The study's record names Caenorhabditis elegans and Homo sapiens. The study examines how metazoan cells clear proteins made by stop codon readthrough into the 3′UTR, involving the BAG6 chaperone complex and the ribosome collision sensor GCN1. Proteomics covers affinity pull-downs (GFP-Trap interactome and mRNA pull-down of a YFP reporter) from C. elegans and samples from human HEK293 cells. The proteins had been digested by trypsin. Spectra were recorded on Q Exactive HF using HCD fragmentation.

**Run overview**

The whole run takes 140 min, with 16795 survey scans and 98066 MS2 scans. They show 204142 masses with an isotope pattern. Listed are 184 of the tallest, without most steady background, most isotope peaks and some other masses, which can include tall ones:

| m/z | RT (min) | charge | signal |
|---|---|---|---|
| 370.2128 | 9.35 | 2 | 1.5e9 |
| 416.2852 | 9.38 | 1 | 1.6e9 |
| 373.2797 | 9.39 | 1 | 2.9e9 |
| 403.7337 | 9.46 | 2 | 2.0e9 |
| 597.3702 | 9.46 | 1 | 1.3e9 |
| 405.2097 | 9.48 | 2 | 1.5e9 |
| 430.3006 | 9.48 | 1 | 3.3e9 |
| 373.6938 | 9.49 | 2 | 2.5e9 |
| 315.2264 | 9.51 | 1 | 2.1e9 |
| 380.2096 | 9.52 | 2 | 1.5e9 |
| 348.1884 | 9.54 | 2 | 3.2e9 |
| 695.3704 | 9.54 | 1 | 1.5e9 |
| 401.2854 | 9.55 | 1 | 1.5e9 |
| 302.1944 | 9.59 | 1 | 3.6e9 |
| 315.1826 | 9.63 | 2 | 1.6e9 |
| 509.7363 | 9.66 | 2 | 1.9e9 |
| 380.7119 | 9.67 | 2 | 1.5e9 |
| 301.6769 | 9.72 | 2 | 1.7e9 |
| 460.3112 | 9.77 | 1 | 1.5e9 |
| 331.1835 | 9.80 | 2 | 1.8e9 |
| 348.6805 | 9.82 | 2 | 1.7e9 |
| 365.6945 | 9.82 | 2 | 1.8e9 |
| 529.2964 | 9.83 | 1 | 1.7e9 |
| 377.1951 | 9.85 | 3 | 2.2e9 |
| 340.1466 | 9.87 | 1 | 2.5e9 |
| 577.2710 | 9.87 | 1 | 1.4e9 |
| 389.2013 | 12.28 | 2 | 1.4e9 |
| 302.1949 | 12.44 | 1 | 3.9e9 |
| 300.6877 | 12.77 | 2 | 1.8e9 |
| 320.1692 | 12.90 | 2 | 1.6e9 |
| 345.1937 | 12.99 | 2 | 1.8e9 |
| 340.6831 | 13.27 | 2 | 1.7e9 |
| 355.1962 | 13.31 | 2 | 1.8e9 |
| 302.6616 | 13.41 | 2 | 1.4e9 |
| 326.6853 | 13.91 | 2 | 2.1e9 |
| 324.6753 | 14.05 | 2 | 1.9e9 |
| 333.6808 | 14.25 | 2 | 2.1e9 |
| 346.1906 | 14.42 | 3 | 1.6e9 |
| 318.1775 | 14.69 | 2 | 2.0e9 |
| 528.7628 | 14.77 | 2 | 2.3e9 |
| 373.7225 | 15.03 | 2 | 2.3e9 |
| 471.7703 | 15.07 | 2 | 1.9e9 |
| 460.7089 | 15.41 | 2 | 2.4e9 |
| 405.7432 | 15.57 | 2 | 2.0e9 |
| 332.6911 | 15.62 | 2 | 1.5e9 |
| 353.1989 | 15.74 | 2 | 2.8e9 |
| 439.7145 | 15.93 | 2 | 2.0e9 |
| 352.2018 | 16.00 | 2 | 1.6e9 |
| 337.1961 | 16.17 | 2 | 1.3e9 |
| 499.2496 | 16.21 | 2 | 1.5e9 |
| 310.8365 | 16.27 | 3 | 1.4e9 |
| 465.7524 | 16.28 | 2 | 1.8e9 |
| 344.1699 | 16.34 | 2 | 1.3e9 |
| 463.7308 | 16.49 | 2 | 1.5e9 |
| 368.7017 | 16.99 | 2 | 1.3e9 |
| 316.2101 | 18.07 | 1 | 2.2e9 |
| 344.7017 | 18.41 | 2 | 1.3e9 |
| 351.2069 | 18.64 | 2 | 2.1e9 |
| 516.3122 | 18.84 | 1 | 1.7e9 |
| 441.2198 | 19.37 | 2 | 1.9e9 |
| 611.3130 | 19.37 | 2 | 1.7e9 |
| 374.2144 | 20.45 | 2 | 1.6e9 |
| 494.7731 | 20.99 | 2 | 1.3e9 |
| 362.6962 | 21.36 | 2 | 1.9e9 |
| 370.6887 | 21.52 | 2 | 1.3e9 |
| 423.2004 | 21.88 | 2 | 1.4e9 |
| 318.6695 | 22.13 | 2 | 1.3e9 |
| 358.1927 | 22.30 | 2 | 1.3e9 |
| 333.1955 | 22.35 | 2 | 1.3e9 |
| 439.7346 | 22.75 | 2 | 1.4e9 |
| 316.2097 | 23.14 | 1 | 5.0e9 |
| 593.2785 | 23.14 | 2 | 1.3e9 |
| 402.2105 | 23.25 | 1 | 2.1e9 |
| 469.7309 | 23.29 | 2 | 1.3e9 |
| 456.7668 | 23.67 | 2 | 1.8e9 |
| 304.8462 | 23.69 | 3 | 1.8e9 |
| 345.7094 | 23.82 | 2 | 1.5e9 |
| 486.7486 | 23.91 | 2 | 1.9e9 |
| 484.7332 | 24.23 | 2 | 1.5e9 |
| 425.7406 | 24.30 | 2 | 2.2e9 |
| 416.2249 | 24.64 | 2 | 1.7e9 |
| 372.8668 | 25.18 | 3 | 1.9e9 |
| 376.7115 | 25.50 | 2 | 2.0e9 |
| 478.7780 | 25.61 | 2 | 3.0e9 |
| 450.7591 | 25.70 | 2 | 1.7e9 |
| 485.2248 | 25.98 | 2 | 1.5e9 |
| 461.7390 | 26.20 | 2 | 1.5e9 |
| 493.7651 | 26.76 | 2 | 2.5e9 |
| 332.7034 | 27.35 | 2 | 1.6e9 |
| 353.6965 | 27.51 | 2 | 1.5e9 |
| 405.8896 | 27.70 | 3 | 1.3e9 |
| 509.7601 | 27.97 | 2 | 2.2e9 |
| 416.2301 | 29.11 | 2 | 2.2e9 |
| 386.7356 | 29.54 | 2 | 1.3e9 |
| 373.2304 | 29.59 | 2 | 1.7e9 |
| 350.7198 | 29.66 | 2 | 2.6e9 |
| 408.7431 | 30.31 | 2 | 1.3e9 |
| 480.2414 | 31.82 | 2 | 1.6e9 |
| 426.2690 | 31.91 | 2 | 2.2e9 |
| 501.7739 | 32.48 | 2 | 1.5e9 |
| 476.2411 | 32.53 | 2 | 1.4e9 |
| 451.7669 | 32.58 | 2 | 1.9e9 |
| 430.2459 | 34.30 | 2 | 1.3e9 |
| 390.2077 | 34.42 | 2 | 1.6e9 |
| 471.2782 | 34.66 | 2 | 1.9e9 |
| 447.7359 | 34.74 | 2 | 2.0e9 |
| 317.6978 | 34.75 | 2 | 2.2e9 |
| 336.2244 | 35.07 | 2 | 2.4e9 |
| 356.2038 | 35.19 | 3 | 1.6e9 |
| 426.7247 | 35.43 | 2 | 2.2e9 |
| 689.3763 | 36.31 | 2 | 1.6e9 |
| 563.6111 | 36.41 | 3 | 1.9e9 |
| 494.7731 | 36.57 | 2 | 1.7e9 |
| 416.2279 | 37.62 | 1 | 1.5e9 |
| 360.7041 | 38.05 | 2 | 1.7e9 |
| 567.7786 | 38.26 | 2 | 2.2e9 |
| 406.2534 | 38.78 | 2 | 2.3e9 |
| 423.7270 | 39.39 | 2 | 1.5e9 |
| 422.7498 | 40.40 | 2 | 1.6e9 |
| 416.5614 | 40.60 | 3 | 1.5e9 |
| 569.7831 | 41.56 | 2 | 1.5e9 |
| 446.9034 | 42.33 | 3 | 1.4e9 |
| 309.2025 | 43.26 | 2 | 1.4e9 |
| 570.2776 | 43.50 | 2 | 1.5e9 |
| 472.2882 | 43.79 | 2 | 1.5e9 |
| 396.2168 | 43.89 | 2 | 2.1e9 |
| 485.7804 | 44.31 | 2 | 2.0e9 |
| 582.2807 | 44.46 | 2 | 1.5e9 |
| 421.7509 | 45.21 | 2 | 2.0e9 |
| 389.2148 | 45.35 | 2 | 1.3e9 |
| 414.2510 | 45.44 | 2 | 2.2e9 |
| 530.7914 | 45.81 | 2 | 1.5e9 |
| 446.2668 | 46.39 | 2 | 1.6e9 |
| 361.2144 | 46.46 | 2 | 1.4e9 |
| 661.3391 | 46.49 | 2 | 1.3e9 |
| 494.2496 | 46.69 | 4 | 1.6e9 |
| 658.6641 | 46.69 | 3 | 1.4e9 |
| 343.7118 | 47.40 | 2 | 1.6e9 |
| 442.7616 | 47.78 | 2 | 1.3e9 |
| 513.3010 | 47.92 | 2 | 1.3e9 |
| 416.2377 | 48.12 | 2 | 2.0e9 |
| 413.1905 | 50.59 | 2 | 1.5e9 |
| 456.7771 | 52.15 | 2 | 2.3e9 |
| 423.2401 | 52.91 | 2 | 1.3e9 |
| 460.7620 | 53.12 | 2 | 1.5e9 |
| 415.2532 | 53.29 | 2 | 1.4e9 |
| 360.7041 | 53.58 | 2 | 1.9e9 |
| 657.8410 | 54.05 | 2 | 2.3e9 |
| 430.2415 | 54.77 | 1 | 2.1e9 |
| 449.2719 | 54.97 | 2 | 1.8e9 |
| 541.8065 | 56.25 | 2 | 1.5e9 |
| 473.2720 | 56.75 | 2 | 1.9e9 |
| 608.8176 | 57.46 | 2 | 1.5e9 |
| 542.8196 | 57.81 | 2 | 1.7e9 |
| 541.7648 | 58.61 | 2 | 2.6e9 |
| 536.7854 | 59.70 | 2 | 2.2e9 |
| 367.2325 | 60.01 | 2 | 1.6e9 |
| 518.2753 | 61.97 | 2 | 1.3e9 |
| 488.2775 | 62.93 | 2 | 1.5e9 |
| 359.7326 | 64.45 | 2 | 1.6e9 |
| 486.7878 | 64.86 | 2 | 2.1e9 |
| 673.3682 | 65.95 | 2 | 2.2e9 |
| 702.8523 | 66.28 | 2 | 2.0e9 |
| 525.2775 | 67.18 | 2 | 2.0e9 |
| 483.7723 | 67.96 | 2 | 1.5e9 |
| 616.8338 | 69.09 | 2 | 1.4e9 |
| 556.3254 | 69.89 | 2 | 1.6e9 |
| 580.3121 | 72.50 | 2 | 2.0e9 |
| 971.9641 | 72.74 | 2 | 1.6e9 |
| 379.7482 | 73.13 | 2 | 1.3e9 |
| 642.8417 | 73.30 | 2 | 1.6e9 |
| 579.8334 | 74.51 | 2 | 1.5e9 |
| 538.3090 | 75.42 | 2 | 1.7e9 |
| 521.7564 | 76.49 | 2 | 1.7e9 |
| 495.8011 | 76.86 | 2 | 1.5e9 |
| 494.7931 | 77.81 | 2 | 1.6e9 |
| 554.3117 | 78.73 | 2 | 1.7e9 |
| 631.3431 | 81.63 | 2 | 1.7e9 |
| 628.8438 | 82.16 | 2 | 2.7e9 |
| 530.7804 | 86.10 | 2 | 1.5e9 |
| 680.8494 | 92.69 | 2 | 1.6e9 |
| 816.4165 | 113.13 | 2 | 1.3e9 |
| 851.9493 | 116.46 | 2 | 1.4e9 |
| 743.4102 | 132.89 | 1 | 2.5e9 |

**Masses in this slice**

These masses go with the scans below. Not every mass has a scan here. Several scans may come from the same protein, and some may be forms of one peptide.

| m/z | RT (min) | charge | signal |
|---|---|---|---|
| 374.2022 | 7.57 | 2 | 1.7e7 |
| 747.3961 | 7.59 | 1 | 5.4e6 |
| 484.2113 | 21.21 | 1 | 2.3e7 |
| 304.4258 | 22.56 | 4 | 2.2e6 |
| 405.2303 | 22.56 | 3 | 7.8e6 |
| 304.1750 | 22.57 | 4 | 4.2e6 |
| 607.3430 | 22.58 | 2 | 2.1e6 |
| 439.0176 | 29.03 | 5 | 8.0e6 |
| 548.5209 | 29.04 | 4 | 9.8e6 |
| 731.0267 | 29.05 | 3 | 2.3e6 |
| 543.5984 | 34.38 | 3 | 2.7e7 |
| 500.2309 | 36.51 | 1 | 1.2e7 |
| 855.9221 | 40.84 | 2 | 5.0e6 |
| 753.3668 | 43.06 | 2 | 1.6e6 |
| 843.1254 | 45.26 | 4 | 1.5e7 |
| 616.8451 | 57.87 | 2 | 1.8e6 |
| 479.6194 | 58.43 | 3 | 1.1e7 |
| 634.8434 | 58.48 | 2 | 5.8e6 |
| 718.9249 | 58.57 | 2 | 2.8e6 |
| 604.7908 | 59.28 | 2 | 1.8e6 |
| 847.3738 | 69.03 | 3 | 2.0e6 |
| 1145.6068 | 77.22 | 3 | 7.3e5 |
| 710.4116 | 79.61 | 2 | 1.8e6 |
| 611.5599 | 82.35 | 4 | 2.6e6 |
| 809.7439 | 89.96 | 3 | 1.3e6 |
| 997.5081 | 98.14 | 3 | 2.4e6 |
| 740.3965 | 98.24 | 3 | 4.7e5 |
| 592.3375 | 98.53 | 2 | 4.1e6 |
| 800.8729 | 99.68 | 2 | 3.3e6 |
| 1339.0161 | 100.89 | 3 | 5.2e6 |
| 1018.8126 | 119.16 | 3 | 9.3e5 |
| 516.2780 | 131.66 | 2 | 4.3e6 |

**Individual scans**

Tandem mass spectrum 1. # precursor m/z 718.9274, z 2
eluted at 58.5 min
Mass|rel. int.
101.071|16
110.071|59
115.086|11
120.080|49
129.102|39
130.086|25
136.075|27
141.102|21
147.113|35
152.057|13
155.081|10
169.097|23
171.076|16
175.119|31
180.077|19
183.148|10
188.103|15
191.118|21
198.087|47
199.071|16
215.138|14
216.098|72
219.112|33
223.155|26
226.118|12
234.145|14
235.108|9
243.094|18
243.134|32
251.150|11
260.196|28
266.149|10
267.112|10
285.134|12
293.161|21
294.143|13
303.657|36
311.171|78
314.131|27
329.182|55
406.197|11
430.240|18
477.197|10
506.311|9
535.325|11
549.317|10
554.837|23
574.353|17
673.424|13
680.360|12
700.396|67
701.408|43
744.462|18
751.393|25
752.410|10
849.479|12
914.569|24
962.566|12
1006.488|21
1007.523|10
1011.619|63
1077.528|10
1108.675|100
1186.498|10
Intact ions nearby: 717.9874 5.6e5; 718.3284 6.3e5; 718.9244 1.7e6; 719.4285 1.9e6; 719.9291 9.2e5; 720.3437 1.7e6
Putative IDs:
1. QSLPPGIQVKELK, 99%
Protein: Large ribosomal subunit protein eL38 (rpl-38, O17570, Caenorhabditis elegans)
Labelled peaks: 101.071 (a1), 129.102 (y1-H2O), 130.086 (y1-NH3), 147.113 (y1), 188.103 (a2), 198.087 (b2-H2O), 199.071 (b2-NH3), 216.098 (b2), 260.196 (y2), 311.171 (b3-H2O), 329.182 (b3), 506.311 (y9^2+), 554.837 (y10^2+), 744.462 (y6), 914.569 (y8), 1011.619 (y9), 1108.675 (y10)

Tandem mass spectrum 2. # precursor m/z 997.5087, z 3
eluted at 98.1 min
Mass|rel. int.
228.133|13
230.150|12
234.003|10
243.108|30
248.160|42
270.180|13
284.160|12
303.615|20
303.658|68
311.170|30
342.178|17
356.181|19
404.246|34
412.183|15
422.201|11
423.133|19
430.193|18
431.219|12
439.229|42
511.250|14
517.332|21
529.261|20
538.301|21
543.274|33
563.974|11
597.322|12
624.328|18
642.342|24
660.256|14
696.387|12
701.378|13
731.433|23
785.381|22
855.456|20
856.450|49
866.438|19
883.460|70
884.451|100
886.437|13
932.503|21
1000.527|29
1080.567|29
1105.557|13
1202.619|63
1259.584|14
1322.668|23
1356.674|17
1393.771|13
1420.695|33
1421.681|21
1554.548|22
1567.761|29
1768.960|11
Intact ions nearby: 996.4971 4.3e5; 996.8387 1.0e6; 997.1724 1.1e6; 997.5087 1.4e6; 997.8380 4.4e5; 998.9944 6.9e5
Putative IDs: unassigned

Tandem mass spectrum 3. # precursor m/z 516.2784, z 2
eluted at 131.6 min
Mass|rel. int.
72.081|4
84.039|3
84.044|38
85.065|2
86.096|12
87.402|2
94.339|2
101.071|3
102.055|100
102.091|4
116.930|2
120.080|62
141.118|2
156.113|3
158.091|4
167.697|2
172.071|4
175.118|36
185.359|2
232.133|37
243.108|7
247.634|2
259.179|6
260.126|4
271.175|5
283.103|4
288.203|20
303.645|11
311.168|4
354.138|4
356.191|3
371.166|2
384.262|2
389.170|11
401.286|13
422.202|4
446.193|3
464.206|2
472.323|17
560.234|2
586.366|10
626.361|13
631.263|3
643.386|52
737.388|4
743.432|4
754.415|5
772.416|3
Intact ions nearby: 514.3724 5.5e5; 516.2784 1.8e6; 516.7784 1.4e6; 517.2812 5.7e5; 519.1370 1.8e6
Putative IDs:
1. TEASGNIAIR, 55%
2. TEASGNAIIR, 15%
3. EPGEFALLR, 5%
Protein: EF-hand calcium-binding domain-containing protein 5 (EFCAB5, A4FU69, Homo sapiens), if the peptide is right
Labelled peaks, taking the likeliest candidate: 84.044 (immonium E-H2O), 86.096 (immonium L/I), 102.055 (immonium E), 158.091 (y1-NH3), 175.118 (y1), 271.175 (y2-NH3), 288.203 (y2), 356.191 (internal GNIA), 389.170 (b4), 446.193 (b5), 472.323 (y4), 560.234 (b6), 586.366 (y5), 626.361 (y6-NH3), 643.386 (y6)

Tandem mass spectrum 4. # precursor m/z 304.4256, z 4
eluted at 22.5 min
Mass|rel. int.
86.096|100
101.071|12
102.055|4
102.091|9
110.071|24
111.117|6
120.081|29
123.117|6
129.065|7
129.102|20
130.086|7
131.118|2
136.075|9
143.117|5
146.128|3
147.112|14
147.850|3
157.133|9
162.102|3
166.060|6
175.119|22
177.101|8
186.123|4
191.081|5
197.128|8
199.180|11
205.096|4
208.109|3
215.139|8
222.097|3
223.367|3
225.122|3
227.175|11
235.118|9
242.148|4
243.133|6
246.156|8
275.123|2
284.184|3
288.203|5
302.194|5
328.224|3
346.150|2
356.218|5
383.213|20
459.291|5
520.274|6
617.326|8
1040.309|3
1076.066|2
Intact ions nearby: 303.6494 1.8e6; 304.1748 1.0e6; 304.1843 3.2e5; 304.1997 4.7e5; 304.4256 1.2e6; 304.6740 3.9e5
Putative IDs:
1. ILEIQPHHAR with an M+1 precursor, 99%
Protein: GPI ethanolamine phosphate transferase 3, catalytic subunit (PIGO, Q8TEQ8, Homo sapiens)
Labelled peaks: 86.096 (immonium L/I), 101.071 (immonium Q), 102.055 (immonium E), 110.071 (immonium H), 175.119 (y1), 199.180 (a2), 215.139 (internal LE-CO), 225.122 (internal LE-H2O), 227.175 (b2), 235.118 (internal PH), 242.148 (internal IQ), 243.133 (internal LE), 246.156 (y2), 275.123 (internal HH), 328.224 (a3), 356.218 (b3), 383.213 (y3), 520.274 (y4), 617.326 (y5)

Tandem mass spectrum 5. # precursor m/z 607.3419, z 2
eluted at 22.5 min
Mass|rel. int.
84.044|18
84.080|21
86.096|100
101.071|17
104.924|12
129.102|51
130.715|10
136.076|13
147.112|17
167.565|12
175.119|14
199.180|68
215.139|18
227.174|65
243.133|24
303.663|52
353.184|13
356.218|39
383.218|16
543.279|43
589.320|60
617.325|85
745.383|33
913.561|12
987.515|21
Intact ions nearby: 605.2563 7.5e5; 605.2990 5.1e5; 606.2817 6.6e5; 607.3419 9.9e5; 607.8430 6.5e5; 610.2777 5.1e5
Putative IDs:
1. ILEIQPHHAR, 99%
Protein: GPI ethanolamine phosphate transferase 3, catalytic subunit (PIGO, Q8TEQ8, Homo sapiens)
Labelled peaks: 84.044 (immonium E-H2O), 86.096 (immonium L/I), 101.071 (immonium Q), 175.119 (y1), 199.180 (a2), 215.139 (internal LE-CO), 227.174 (b2), 243.133 (internal LE), 356.218 (b3), 383.218 (y3), 617.325 (y5), 745.383 (y6), 987.515 (y8)

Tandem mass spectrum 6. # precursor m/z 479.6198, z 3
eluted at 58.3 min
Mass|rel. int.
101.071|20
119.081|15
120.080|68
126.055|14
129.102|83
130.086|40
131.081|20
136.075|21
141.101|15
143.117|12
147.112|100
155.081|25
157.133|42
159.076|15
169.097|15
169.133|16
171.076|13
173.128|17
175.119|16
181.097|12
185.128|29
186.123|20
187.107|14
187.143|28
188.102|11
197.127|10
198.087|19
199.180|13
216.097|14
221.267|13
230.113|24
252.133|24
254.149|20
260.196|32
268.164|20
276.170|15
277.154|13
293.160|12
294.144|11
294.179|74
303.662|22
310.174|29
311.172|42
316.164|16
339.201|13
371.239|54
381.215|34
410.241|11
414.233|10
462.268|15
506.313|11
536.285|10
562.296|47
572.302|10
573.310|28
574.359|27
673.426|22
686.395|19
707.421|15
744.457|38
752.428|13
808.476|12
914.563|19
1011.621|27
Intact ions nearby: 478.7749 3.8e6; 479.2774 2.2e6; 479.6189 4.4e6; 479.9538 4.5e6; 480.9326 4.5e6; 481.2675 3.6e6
The same neutral mass as scan 1, at another charge and at about the same time. The peaks in common include that scan's b2, y1, y2, y6, y8, y9 and y9^2+.
Putative IDs:
1. QSLPPGIQVKELK, 99%
Protein: Large ribosomal subunit protein eL38 (rpl-38, O17570, Caenorhabditis elegans)
Labelled peaks: 101.071 (a1), 129.102 (y1-H2O), 130.086 (y1-NH3), 147.112 (y1), 188.102 (a2), 198.087 (b2-H2O), 216.097 (b2), 252.133 (internal PPG), 260.196 (y2), 268.164 (internal PGI), 311.172 (b3-H2O), 506.313 (y9^2+), 562.296 (b6-H2O), 744.457 (y6), 914.563 (y8), 1011.621 (y9)

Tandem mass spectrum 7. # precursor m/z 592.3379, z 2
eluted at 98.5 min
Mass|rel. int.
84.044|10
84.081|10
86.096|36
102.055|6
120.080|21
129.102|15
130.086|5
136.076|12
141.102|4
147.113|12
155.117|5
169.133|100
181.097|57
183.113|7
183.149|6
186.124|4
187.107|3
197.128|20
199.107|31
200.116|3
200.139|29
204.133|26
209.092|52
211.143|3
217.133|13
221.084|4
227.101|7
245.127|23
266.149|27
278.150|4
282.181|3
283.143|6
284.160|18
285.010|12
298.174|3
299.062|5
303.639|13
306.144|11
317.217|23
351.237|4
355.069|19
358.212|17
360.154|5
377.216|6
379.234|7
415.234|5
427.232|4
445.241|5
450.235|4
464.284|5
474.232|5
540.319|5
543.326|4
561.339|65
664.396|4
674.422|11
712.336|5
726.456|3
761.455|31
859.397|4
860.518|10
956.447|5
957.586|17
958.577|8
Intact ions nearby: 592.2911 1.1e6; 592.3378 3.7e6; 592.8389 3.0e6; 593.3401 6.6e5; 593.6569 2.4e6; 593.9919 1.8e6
Putative IDs:
1. EPPVSLPFLGK, 99%
Protein: GPI ethanolamine phosphate transferase 3, catalytic subunit (PIGO, Q8TEQ8, Homo sapiens)
Labelled peaks: 84.044 (immonium E-H2O), 84.081 (immonium K-NH3), 86.096 (immonium L/I), 102.055 (a1), 120.080 (immonium F), 129.102 (y1-H2O), 130.086 (y1-NH3), 147.113 (y1), 169.133 (internal PV-CO), 183.149 (internal LP-CO), 186.124 (y2-H2O), 187.107 (y2-NH3), 197.128 (internal PV), 199.107 (a2), 204.133 (y2), 209.092 (b2-H2O), 211.143 (internal LP), 217.133 (internal PF-CO), 227.101 (b2), 245.127 (internal PF), 266.149 (internal PVS-H2O), 284.160 (internal PVS), 298.174 (internal SLP), 306.144 (b3-H2O), 317.217 (y3), 358.212 (internal LPF), 415.234 (internal PFLG), 445.241 (internal SLPF), 464.284 (y4), 561.339 (y5), 674.422 (y6), 761.455 (y7), 860.518 (y8), 957.586 (y9)

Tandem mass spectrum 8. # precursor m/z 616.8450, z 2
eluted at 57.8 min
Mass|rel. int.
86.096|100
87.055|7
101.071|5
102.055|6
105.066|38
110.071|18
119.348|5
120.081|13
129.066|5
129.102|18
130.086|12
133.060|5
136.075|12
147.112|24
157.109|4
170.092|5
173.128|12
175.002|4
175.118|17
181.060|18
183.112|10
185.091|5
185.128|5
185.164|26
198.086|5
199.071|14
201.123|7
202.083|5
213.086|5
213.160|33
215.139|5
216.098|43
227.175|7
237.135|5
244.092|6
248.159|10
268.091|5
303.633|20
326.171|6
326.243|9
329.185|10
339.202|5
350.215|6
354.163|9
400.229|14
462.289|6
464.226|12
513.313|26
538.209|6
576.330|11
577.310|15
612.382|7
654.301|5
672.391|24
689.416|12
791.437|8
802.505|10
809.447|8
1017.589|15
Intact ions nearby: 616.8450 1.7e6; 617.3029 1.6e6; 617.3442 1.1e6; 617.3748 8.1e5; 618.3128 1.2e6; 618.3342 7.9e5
Putative IDs:
1. SQSQLLNTLTK, 99%
Protein: U3 small nucleolar RNA-associated protein 25 homolog (UTP25, Q68CQ4, Homo sapiens)
Labelled peaks: 86.096 (immonium L/I), 87.055 (immonium N), 101.071 (immonium Q), 129.102 (y1-H2O), 130.086 (y1-NH3), 147.112 (y1), 198.086 (b2-H2O), 199.071 (b2-NH3), 216.098 (b2), 248.159 (y2), 462.289 (y4), 576.330 (y5), 672.391 (y6-NH3), 689.416 (y6), 802.505 (y7), 1017.589 (y9)

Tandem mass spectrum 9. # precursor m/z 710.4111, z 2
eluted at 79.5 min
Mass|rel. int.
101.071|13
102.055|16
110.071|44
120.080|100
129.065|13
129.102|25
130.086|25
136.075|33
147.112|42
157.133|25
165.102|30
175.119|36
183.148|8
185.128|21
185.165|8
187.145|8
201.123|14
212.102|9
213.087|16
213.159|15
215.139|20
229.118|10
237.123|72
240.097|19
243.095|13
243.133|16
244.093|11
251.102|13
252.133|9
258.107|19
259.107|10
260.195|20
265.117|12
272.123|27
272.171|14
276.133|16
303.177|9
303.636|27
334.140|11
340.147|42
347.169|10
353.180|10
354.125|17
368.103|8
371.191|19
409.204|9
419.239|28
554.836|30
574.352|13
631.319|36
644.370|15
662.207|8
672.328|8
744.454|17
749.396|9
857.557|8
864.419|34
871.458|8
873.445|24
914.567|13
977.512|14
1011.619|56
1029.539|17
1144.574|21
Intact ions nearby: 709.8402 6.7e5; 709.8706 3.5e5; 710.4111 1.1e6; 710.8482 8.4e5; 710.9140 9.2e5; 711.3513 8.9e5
Relative to scan 6, the neutral mass is about 17.03 Da lighter. The peaks in common include that scan's y1, y2, y6, y8 and y9.
Putative IDs:
1. [-17.0265]-QSLPPGIQVKELK, 99%
Protein: Large ribosomal subunit protein eL38 (rpl-38, O17570, Caenorhabditis elegans)
Labelled peaks: 101.071 (immonium Q), 102.055 (immonium E), 129.102 (y1-H2O), 130.086 (y1-NH3), 147.112 (y1), 260.195 (y2), 409.204 (b4), 554.836 (y10^2+), 744.454 (y6), 857.557 (y7), 914.567 (y8), 1011.619 (y9)

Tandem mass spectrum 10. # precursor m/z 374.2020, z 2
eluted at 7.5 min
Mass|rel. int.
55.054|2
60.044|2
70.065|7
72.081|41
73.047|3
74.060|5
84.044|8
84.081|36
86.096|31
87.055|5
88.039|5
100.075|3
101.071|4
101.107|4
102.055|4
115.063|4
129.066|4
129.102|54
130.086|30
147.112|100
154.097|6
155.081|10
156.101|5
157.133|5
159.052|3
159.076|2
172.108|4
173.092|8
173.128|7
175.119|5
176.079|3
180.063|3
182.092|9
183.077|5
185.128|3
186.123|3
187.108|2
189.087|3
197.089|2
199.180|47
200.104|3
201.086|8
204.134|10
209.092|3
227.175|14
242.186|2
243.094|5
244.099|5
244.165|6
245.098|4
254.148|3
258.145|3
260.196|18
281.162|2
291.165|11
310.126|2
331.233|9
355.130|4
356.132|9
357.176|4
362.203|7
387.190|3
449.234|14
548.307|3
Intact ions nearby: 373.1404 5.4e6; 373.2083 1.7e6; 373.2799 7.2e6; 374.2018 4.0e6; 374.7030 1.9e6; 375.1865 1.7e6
Putative IDs:
1. QAVSASGK, 99%
Protein: Cytochrome b-c1 complex subunit 7 (UQCRB, P14927, Homo sapiens)
Labelled peaks: 60.044 (immonium S), 72.081 (immonium V), 84.044 (immonium Q-NH3), 84.081 (immonium K-NH3), 101.071 (a1), 101.107 (immonium K), 129.102 (y1-H2O), 130.086 (y1-NH3), 147.112 (y1), 172.108 (a2), 173.092 (y4-NH3^2+), 182.092 (b2-H2O), 183.077 (b2-NH3), 186.123 (y2-H2O), 187.108 (y2-NH3), 200.104 (b2), 204.134 (y2), 258.145 (internal AVS), 281.162 (b3-H2O), 291.165 (y3), 362.203 (y4), 449.234 (y5), 548.307 (y6)

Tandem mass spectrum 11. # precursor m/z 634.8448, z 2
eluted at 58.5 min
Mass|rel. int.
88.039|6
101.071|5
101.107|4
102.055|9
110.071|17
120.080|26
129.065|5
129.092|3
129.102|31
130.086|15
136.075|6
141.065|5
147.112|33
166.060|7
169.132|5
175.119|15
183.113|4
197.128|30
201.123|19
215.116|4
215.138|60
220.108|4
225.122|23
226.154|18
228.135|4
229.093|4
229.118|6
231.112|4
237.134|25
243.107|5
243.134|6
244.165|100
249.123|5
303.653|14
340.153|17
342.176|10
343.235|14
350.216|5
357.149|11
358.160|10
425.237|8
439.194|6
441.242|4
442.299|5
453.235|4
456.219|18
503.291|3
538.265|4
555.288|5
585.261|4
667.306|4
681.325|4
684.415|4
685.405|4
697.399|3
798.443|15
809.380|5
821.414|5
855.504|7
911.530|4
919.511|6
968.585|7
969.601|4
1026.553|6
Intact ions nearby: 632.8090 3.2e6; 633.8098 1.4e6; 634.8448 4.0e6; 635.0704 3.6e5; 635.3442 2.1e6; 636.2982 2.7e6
Putative IDs:
1. ELDINNQVVPK, 99%
Protein: Protein GOLM2 (GOLM2, Q6P4E1, Homo sapiens)
Labelled peaks: 88.039 (immonium D), 101.071 (immonium Q), 101.107 (immonium K), 102.055 (a1), 129.102 (y1-H2O), 130.086 (y1-NH3), 147.112 (y1), 169.132 (internal VP-CO), 197.128 (internal VP), 201.123 (internal LD-CO), 215.138 (a2), 225.122 (b2-H2O), 226.154 (y2-H2O), 228.135 (internal IN), 229.093 (internal NN), 229.118 (internal LD), 243.107 (internal NQ), 243.134 (b2), 244.165 (y2), 340.153 (b3-H2O), 342.176 (internal INN), 343.235 (y3), 357.149 (internal NNQ), 358.160 (b3), 441.242 (internal NQVV), 442.299 (y4), 453.235 (b4-H2O), 456.219 (internal NNQV), 681.325 (b6-H2O), 798.443 (y7), 809.380 (b7-H2O), 911.530 (y8), 1026.553 (y9)

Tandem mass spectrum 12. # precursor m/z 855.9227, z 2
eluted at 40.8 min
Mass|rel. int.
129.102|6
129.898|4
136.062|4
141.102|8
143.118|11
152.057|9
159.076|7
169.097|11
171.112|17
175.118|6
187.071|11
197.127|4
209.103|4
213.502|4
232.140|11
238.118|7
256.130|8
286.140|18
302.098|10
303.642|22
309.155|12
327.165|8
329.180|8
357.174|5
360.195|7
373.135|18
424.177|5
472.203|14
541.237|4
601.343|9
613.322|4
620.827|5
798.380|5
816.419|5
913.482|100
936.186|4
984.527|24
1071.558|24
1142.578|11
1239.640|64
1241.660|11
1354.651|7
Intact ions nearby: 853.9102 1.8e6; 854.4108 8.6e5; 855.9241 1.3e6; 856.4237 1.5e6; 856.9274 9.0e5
Putative IDs:
1. VADADPASAPSQGALQGR, 99%
Protein: Ras-related protein Rab-34, isoform NARR (RAB34, P0DI83, Homo sapiens)
Labelled peaks: 141.102 (internal PA-CO), 143.118 (a2), 159.076 (internal AS), 169.097 (internal PA), 171.112 (b2), 175.118 (y1), 187.071 (internal AD), 232.140 (y2), 238.118 (internal PAS-H2O), 256.130 (internal PAS), 286.140 (b3), 302.098 (internal DAD), 327.165 (internal PASA), 329.180 (a4), 357.174 (b4), 360.195 (y3), 373.135 (internal ADAD), 472.203 (b5), 601.343 (y6), 816.419 (y8), 913.482 (y9), 984.527 (y10), 1071.558 (y11), 1142.578 (y12), 1239.640 (y13), 1354.651 (y14)

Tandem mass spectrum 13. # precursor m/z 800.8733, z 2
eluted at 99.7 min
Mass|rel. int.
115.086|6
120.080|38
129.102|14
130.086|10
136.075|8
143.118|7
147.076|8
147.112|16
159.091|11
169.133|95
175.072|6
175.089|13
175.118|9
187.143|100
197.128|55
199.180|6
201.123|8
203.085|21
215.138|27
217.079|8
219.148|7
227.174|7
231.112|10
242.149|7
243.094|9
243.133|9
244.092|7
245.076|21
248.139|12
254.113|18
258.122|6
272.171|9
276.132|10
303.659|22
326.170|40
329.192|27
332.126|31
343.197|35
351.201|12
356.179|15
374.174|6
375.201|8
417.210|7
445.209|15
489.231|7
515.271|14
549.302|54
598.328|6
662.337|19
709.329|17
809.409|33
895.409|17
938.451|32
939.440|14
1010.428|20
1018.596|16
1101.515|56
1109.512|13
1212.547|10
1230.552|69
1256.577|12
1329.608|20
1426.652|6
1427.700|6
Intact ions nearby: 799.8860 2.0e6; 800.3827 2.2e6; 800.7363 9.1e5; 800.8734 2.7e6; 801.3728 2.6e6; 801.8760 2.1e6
Putative IDs:
1. SSPVEYEFFWGPR, 99%
Protein: Melanoma-associated antigen H1 (MAGEH1, Q9H213, Homo sapiens)
Labelled peaks: 120.080 (immonium F), 136.075 (immonium Y), 147.076 (a2), 159.091 (immonium W), 175.072 (b2), 175.118 (y1), 254.113 (b3-H2O), 272.171 (y2), 326.170 (internal PVE), 329.192 (y3), 489.231 (internal PVEY), 515.271 (y4), 662.337 (y5), 809.409 (y6), 938.451 (y7), 1101.515 (y8), 1212.547 (y9-H2O), 1230.552 (y9), 1329.608 (y10)

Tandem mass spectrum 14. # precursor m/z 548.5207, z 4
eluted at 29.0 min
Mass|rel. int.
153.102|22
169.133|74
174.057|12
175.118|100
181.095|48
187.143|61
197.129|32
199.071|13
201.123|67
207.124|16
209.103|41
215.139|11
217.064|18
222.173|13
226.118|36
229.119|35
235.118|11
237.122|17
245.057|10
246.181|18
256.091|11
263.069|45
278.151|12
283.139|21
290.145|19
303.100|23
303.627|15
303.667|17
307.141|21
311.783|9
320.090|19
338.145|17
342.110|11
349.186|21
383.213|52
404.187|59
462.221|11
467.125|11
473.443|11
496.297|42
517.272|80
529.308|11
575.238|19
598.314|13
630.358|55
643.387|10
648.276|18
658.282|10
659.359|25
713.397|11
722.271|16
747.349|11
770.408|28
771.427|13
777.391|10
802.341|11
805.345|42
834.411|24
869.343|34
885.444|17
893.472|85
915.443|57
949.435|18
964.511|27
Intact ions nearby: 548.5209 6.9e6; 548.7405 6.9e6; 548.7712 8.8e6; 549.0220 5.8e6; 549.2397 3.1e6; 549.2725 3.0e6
Putative IDs:
1. GDKPVTYEEAHAPHYIAHR, 90%
Protein: Small ribosomal subunit protein uS3m (MRPS24, Q96EL2, Homo sapiens)
Labelled peaks: 175.118 (y1), 283.139 (b3-H2O), 338.145 (internal EAH), 383.213 (y3), 496.297 (y4), 598.314 (b6), 659.359 (y5), 893.472 (y7), 964.511 (y8)

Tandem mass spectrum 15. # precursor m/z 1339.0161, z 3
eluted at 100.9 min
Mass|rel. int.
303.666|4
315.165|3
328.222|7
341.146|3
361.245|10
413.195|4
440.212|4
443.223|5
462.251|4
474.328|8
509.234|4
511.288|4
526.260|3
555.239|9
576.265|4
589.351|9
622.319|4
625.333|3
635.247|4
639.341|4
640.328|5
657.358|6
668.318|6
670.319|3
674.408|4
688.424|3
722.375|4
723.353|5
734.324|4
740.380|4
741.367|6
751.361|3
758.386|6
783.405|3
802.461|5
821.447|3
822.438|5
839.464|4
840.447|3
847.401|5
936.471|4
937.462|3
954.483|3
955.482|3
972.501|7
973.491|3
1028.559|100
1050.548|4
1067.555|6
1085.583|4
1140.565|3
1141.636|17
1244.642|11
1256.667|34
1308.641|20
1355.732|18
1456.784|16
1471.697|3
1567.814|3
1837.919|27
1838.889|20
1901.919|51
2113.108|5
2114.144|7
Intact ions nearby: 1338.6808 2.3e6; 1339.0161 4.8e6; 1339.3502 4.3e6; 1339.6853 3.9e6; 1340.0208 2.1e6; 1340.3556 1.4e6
Putative IDs: no peptide assigned

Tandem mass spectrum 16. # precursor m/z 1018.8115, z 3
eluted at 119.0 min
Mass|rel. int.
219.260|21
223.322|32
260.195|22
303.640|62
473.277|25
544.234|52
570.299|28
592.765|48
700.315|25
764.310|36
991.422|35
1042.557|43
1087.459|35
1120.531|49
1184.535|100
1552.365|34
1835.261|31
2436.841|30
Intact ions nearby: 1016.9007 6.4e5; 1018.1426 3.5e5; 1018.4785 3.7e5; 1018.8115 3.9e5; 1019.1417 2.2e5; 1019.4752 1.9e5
Putative IDs:
1. NLQGLLQMAITAGSEEPDPPPEPM[+15.9949]SEER with an M+2 precursor, 55%
Protein: Hsp70-binding protein 1 (HSPBP1, Q9NZL4, Homo sapiens), if the peptide is right
Labelled peaks: 544.234 (y9^2+), 592.765 (y10^2+), 700.315 (y6-CH4SO), 764.310 (y6), 1087.459 (y9), 1184.535 (y10)

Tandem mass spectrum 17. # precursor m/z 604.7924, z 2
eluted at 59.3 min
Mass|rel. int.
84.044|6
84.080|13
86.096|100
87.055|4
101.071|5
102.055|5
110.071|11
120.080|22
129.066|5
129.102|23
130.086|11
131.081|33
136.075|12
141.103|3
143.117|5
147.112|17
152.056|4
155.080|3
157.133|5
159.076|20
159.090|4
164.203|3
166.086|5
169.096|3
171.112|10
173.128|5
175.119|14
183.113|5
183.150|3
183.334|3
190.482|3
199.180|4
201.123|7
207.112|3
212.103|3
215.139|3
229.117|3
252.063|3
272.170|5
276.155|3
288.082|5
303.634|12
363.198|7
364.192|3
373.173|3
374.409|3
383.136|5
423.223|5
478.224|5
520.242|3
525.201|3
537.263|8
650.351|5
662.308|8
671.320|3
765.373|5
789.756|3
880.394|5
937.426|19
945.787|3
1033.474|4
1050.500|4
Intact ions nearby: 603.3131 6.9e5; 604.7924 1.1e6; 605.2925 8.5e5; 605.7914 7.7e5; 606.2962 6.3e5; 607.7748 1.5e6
Putative IDs:
1. SALGDDINFEK, 99%
Protein: Serum response factor-binding protein 1 (SRFBP1, Q8NEF9, Homo sapiens)
Labelled peaks: 84.044 (immonium E-H2O), 84.080 (immonium K-NH3), 86.096 (immonium L/I), 87.055 (immonium N), 102.055 (immonium E), 120.080 (immonium F), 129.102 (y1-H2O), 130.086 (y1-NH3), 131.081 (a2), 143.117 (internal LG-CO), 147.112 (y1), 159.076 (b2), 171.112 (internal LG), 201.123 (internal DI-CO), 229.117 (internal DI), 276.155 (y2), 288.082 (internal GDD), 423.223 (y3), 520.242 (y4-NH3), 537.263 (y4), 650.351 (y5), 765.373 (y6), 880.394 (y7), 937.426 (y8), 1033.474 (y9-NH3), 1050.500 (y9)

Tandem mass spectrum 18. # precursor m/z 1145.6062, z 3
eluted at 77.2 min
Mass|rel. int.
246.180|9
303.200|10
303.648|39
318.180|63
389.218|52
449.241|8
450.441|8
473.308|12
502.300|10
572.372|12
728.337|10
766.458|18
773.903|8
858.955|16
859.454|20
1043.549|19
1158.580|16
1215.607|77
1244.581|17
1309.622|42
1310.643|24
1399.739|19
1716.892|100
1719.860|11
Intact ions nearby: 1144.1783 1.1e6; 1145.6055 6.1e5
Putative IDs: not identified

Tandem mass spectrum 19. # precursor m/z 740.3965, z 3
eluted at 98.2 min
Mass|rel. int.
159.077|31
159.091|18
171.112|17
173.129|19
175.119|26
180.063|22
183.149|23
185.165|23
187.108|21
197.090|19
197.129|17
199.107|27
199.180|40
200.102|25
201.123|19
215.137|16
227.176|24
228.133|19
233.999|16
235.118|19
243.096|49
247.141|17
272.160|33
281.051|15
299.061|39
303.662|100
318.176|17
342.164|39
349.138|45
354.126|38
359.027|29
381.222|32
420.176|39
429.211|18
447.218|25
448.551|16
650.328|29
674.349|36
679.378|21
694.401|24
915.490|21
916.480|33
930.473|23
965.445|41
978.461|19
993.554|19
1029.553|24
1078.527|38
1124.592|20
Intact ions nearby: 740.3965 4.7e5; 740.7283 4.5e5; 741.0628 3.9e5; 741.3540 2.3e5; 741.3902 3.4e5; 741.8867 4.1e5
Putative IDs:
1. GHLDNISNNLLIGAINIENGK, 90%
Protein: Aconitate hydratase, mitochondrial (ACO2, Q99798, Homo sapiens)
Labelled peaks: 187.108 (y2-NH3), 318.176 (y3), 429.211 (y4-H2O), 447.218 (y4), 650.328 (b6), 674.349 (y6), 915.490 (y9), 965.445 (b9), 1078.527 (b10)

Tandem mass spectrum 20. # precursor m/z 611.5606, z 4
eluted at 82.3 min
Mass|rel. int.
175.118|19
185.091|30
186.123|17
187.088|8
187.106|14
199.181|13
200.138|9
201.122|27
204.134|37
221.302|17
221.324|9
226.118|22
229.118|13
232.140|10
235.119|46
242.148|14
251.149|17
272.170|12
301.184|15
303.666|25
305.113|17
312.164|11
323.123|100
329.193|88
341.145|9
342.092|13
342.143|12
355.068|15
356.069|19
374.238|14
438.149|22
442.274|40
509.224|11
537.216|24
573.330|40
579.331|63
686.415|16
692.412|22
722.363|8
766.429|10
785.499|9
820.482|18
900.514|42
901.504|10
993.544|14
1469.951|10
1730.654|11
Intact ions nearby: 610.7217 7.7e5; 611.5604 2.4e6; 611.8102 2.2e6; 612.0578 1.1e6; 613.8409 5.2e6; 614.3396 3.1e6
Putative IDs:
1. SPQDDASSPHLQVM[+15.9949]LQIHLPGR with an M+1 precursor, 90%
Protein: Retrotransposon-derived protein PEG10 (PEG10, Q86TG7, Homo sapiens)
Labelled peaks: 175.118 (y1), 185.091 (b2), 232.140 (y2), 312.164 (y3-NH3), 329.193 (y3), 341.145 (internal PQD), 442.274 (y4), 579.331 (y5), 692.412 (y6), 722.363 (internal PHLQVM[+15.9949]), 820.482 (y7)

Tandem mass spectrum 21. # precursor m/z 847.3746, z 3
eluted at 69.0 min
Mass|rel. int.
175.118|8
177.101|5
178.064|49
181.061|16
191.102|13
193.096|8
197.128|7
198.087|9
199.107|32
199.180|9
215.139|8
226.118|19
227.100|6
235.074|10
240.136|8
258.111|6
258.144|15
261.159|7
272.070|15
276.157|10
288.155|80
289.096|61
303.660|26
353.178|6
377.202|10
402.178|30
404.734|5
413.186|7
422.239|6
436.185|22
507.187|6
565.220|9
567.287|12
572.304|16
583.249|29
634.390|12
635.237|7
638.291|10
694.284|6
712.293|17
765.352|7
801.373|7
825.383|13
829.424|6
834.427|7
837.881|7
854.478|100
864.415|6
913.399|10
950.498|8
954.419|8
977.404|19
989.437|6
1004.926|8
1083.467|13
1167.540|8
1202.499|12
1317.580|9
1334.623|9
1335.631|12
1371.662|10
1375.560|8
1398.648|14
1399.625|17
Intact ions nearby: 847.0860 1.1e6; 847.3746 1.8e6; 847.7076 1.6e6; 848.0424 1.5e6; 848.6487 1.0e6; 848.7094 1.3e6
Putative IDs:
1. C[+57.0215]QLLQQHEEYQEELEFC[+57.0215]EK, 99%
Protein: Hsp70-binding protein 1 (HSPBP1, Q9NZL4, Homo sapiens)
Labelled peaks: 258.144 (y2-H2O), 272.070 (b2-NH3), 276.157 (y2), 289.096 (b2), 402.178 (b3), 436.185 (y3), 583.249 (y4), 694.284 (y5-H2O), 712.293 (y5), 825.383 (y6), 954.419 (y7), 1004.926 (y15-NH3^2+), 1083.467 (y8)

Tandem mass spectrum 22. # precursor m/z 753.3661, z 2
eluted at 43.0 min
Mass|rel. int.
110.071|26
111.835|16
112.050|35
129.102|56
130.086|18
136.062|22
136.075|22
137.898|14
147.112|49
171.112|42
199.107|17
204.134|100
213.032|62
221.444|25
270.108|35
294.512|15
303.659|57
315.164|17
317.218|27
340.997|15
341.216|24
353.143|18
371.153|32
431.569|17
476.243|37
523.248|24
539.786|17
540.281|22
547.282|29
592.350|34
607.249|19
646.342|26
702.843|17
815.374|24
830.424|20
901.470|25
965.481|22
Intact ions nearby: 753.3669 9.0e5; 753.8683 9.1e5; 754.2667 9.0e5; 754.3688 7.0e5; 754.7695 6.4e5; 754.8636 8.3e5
Putative IDs:
1. TPGDGLATM[+15.9949]VAGSQGK, 99%
Protein: Peroxynitrite isomerase THAP4 (THAP4, Q8WY91, Homo sapiens)
Labelled peaks: 129.102 (y1-H2O), 130.086 (y1-NH3), 147.112 (y1), 171.112 (a2), 199.107 (b2), 204.134 (y2), 270.108 (internal PGD), 315.164 (y3-NH3), 353.143 (b4-H2O), 371.153 (b4), 476.243 (y5), 523.248 (b6-H2O), 539.786 (y11^2+), 547.282 (y6), 646.342 (y7), 702.843 (y15^2+), 901.470 (y10-CH4SO), 965.481 (y10)

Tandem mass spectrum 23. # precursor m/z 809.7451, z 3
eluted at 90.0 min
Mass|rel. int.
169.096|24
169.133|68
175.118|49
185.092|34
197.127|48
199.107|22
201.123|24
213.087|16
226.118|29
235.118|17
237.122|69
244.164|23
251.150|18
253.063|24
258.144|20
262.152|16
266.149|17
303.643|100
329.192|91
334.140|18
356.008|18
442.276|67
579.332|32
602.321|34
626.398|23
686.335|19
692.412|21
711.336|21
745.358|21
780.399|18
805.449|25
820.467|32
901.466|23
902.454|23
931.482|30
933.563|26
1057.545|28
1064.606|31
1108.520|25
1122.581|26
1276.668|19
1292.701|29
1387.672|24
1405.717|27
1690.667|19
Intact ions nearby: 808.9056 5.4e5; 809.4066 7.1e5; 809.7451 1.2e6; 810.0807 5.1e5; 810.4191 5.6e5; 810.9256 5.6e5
Putative IDs:
1. SPQDDASSPHLQVMLQIHLPGR with an M+1 precursor, 90%
Protein: Retrotransposon-derived protein PEG10 (PEG10, Q86TG7, Homo sapiens)
Labelled peaks: 175.118 (y1), 185.092 (b2), 329.192 (y3), 442.276 (y4), 579.332 (y5), 692.412 (y6), 780.399 (y21^3+), 820.467 (y7), 933.563 (y8), 1057.545 (y19^2+), 1064.606 (y9)

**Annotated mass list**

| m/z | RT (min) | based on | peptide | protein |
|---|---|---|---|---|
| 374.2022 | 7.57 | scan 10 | QAVSASGK | UQCRB |
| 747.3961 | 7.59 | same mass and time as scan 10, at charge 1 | QAVSASGK | UQCRB |
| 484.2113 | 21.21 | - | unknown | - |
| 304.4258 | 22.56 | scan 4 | ILEIQPHHAR with an M+1 precursor | PIGO |
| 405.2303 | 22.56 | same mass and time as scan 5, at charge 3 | ILEIQPHHAR | PIGO |
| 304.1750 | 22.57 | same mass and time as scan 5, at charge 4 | ILEIQPHHAR | PIGO |
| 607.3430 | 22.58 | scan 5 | ILEIQPHHAR | PIGO |
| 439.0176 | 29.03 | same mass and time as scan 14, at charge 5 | GDKPVTYEEAHAPHYIAHR | MRPS24 |
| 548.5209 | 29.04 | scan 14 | GDKPVTYEEAHAPHYIAHR | MRPS24 |
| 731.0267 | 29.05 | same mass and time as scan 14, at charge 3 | GDKPVTYEEAHAPHYIAHR | MRPS24 |
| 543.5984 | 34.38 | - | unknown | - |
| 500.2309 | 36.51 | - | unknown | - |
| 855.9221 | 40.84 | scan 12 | VADADPASAPSQGALQGR | RAB34 |
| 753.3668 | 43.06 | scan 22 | TPGDGLATM[+15.9949]VAGSQGK | THAP4 |
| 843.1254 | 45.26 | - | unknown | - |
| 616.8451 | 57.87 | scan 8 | SQSQLLNTLTK | UTP25 |
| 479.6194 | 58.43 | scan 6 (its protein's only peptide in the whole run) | QSLPPGIQVKELK | rpl-38 (rests on one peptide) |
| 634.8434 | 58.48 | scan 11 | ELDINNQVVPK | GOLM2 |
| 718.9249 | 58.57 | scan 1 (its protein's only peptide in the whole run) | QSLPPGIQVKELK | rpl-38 (rests on one peptide) |
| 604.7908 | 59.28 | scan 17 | SALGDDINFEK | SRFBP1 |
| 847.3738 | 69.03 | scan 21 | C[+57.0215]QLLQQHEEYQEELEFC[+57.0215]EK | HSPBP1 |
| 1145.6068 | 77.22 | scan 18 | unknown | - |
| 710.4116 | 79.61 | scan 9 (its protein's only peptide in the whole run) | [-17.0265]-QSLPPGIQVKELK | rpl-38 (rests on one peptide) |
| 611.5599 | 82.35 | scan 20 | SPQDDASSPHLQVM[+15.9949]LQIHLPGR with an M+1 precursor | PEG10 |
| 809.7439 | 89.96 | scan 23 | SPQDDASSPHLQVMLQIHLPGR with an M+1 precursor | PEG10 |
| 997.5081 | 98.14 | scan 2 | unknown | - |
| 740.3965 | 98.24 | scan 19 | GHLDNISNNLLIGAINIENGK | ACO2 |
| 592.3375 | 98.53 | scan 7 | EPPVSLPFLGK | PIGO |
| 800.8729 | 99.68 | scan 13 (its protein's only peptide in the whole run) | SSPVEYEFFWGPR | MAGEH1 (rests on one peptide) |
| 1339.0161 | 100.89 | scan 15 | unknown | - |
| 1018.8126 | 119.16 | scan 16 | NLQGLLQMAITAGSEEPDPPPEPM[+15.9949]SEER with an M+2 precursor (uncertain) | HSPBP1, if the peptide is right |
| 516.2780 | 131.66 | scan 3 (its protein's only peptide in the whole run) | TEASGNIAIR (uncertain) | EFCAB5, if the peptide is right (rests on one peptide) |

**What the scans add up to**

- Scans 4, 5 and 7: 2 peptides of GPI ethanolamine phosphate transferase 3, catalytic subunit (PIGO, Q8TEQ8, Homo sapiens). These scans cover residues 93-103 and 110-119 of its 1089 residues.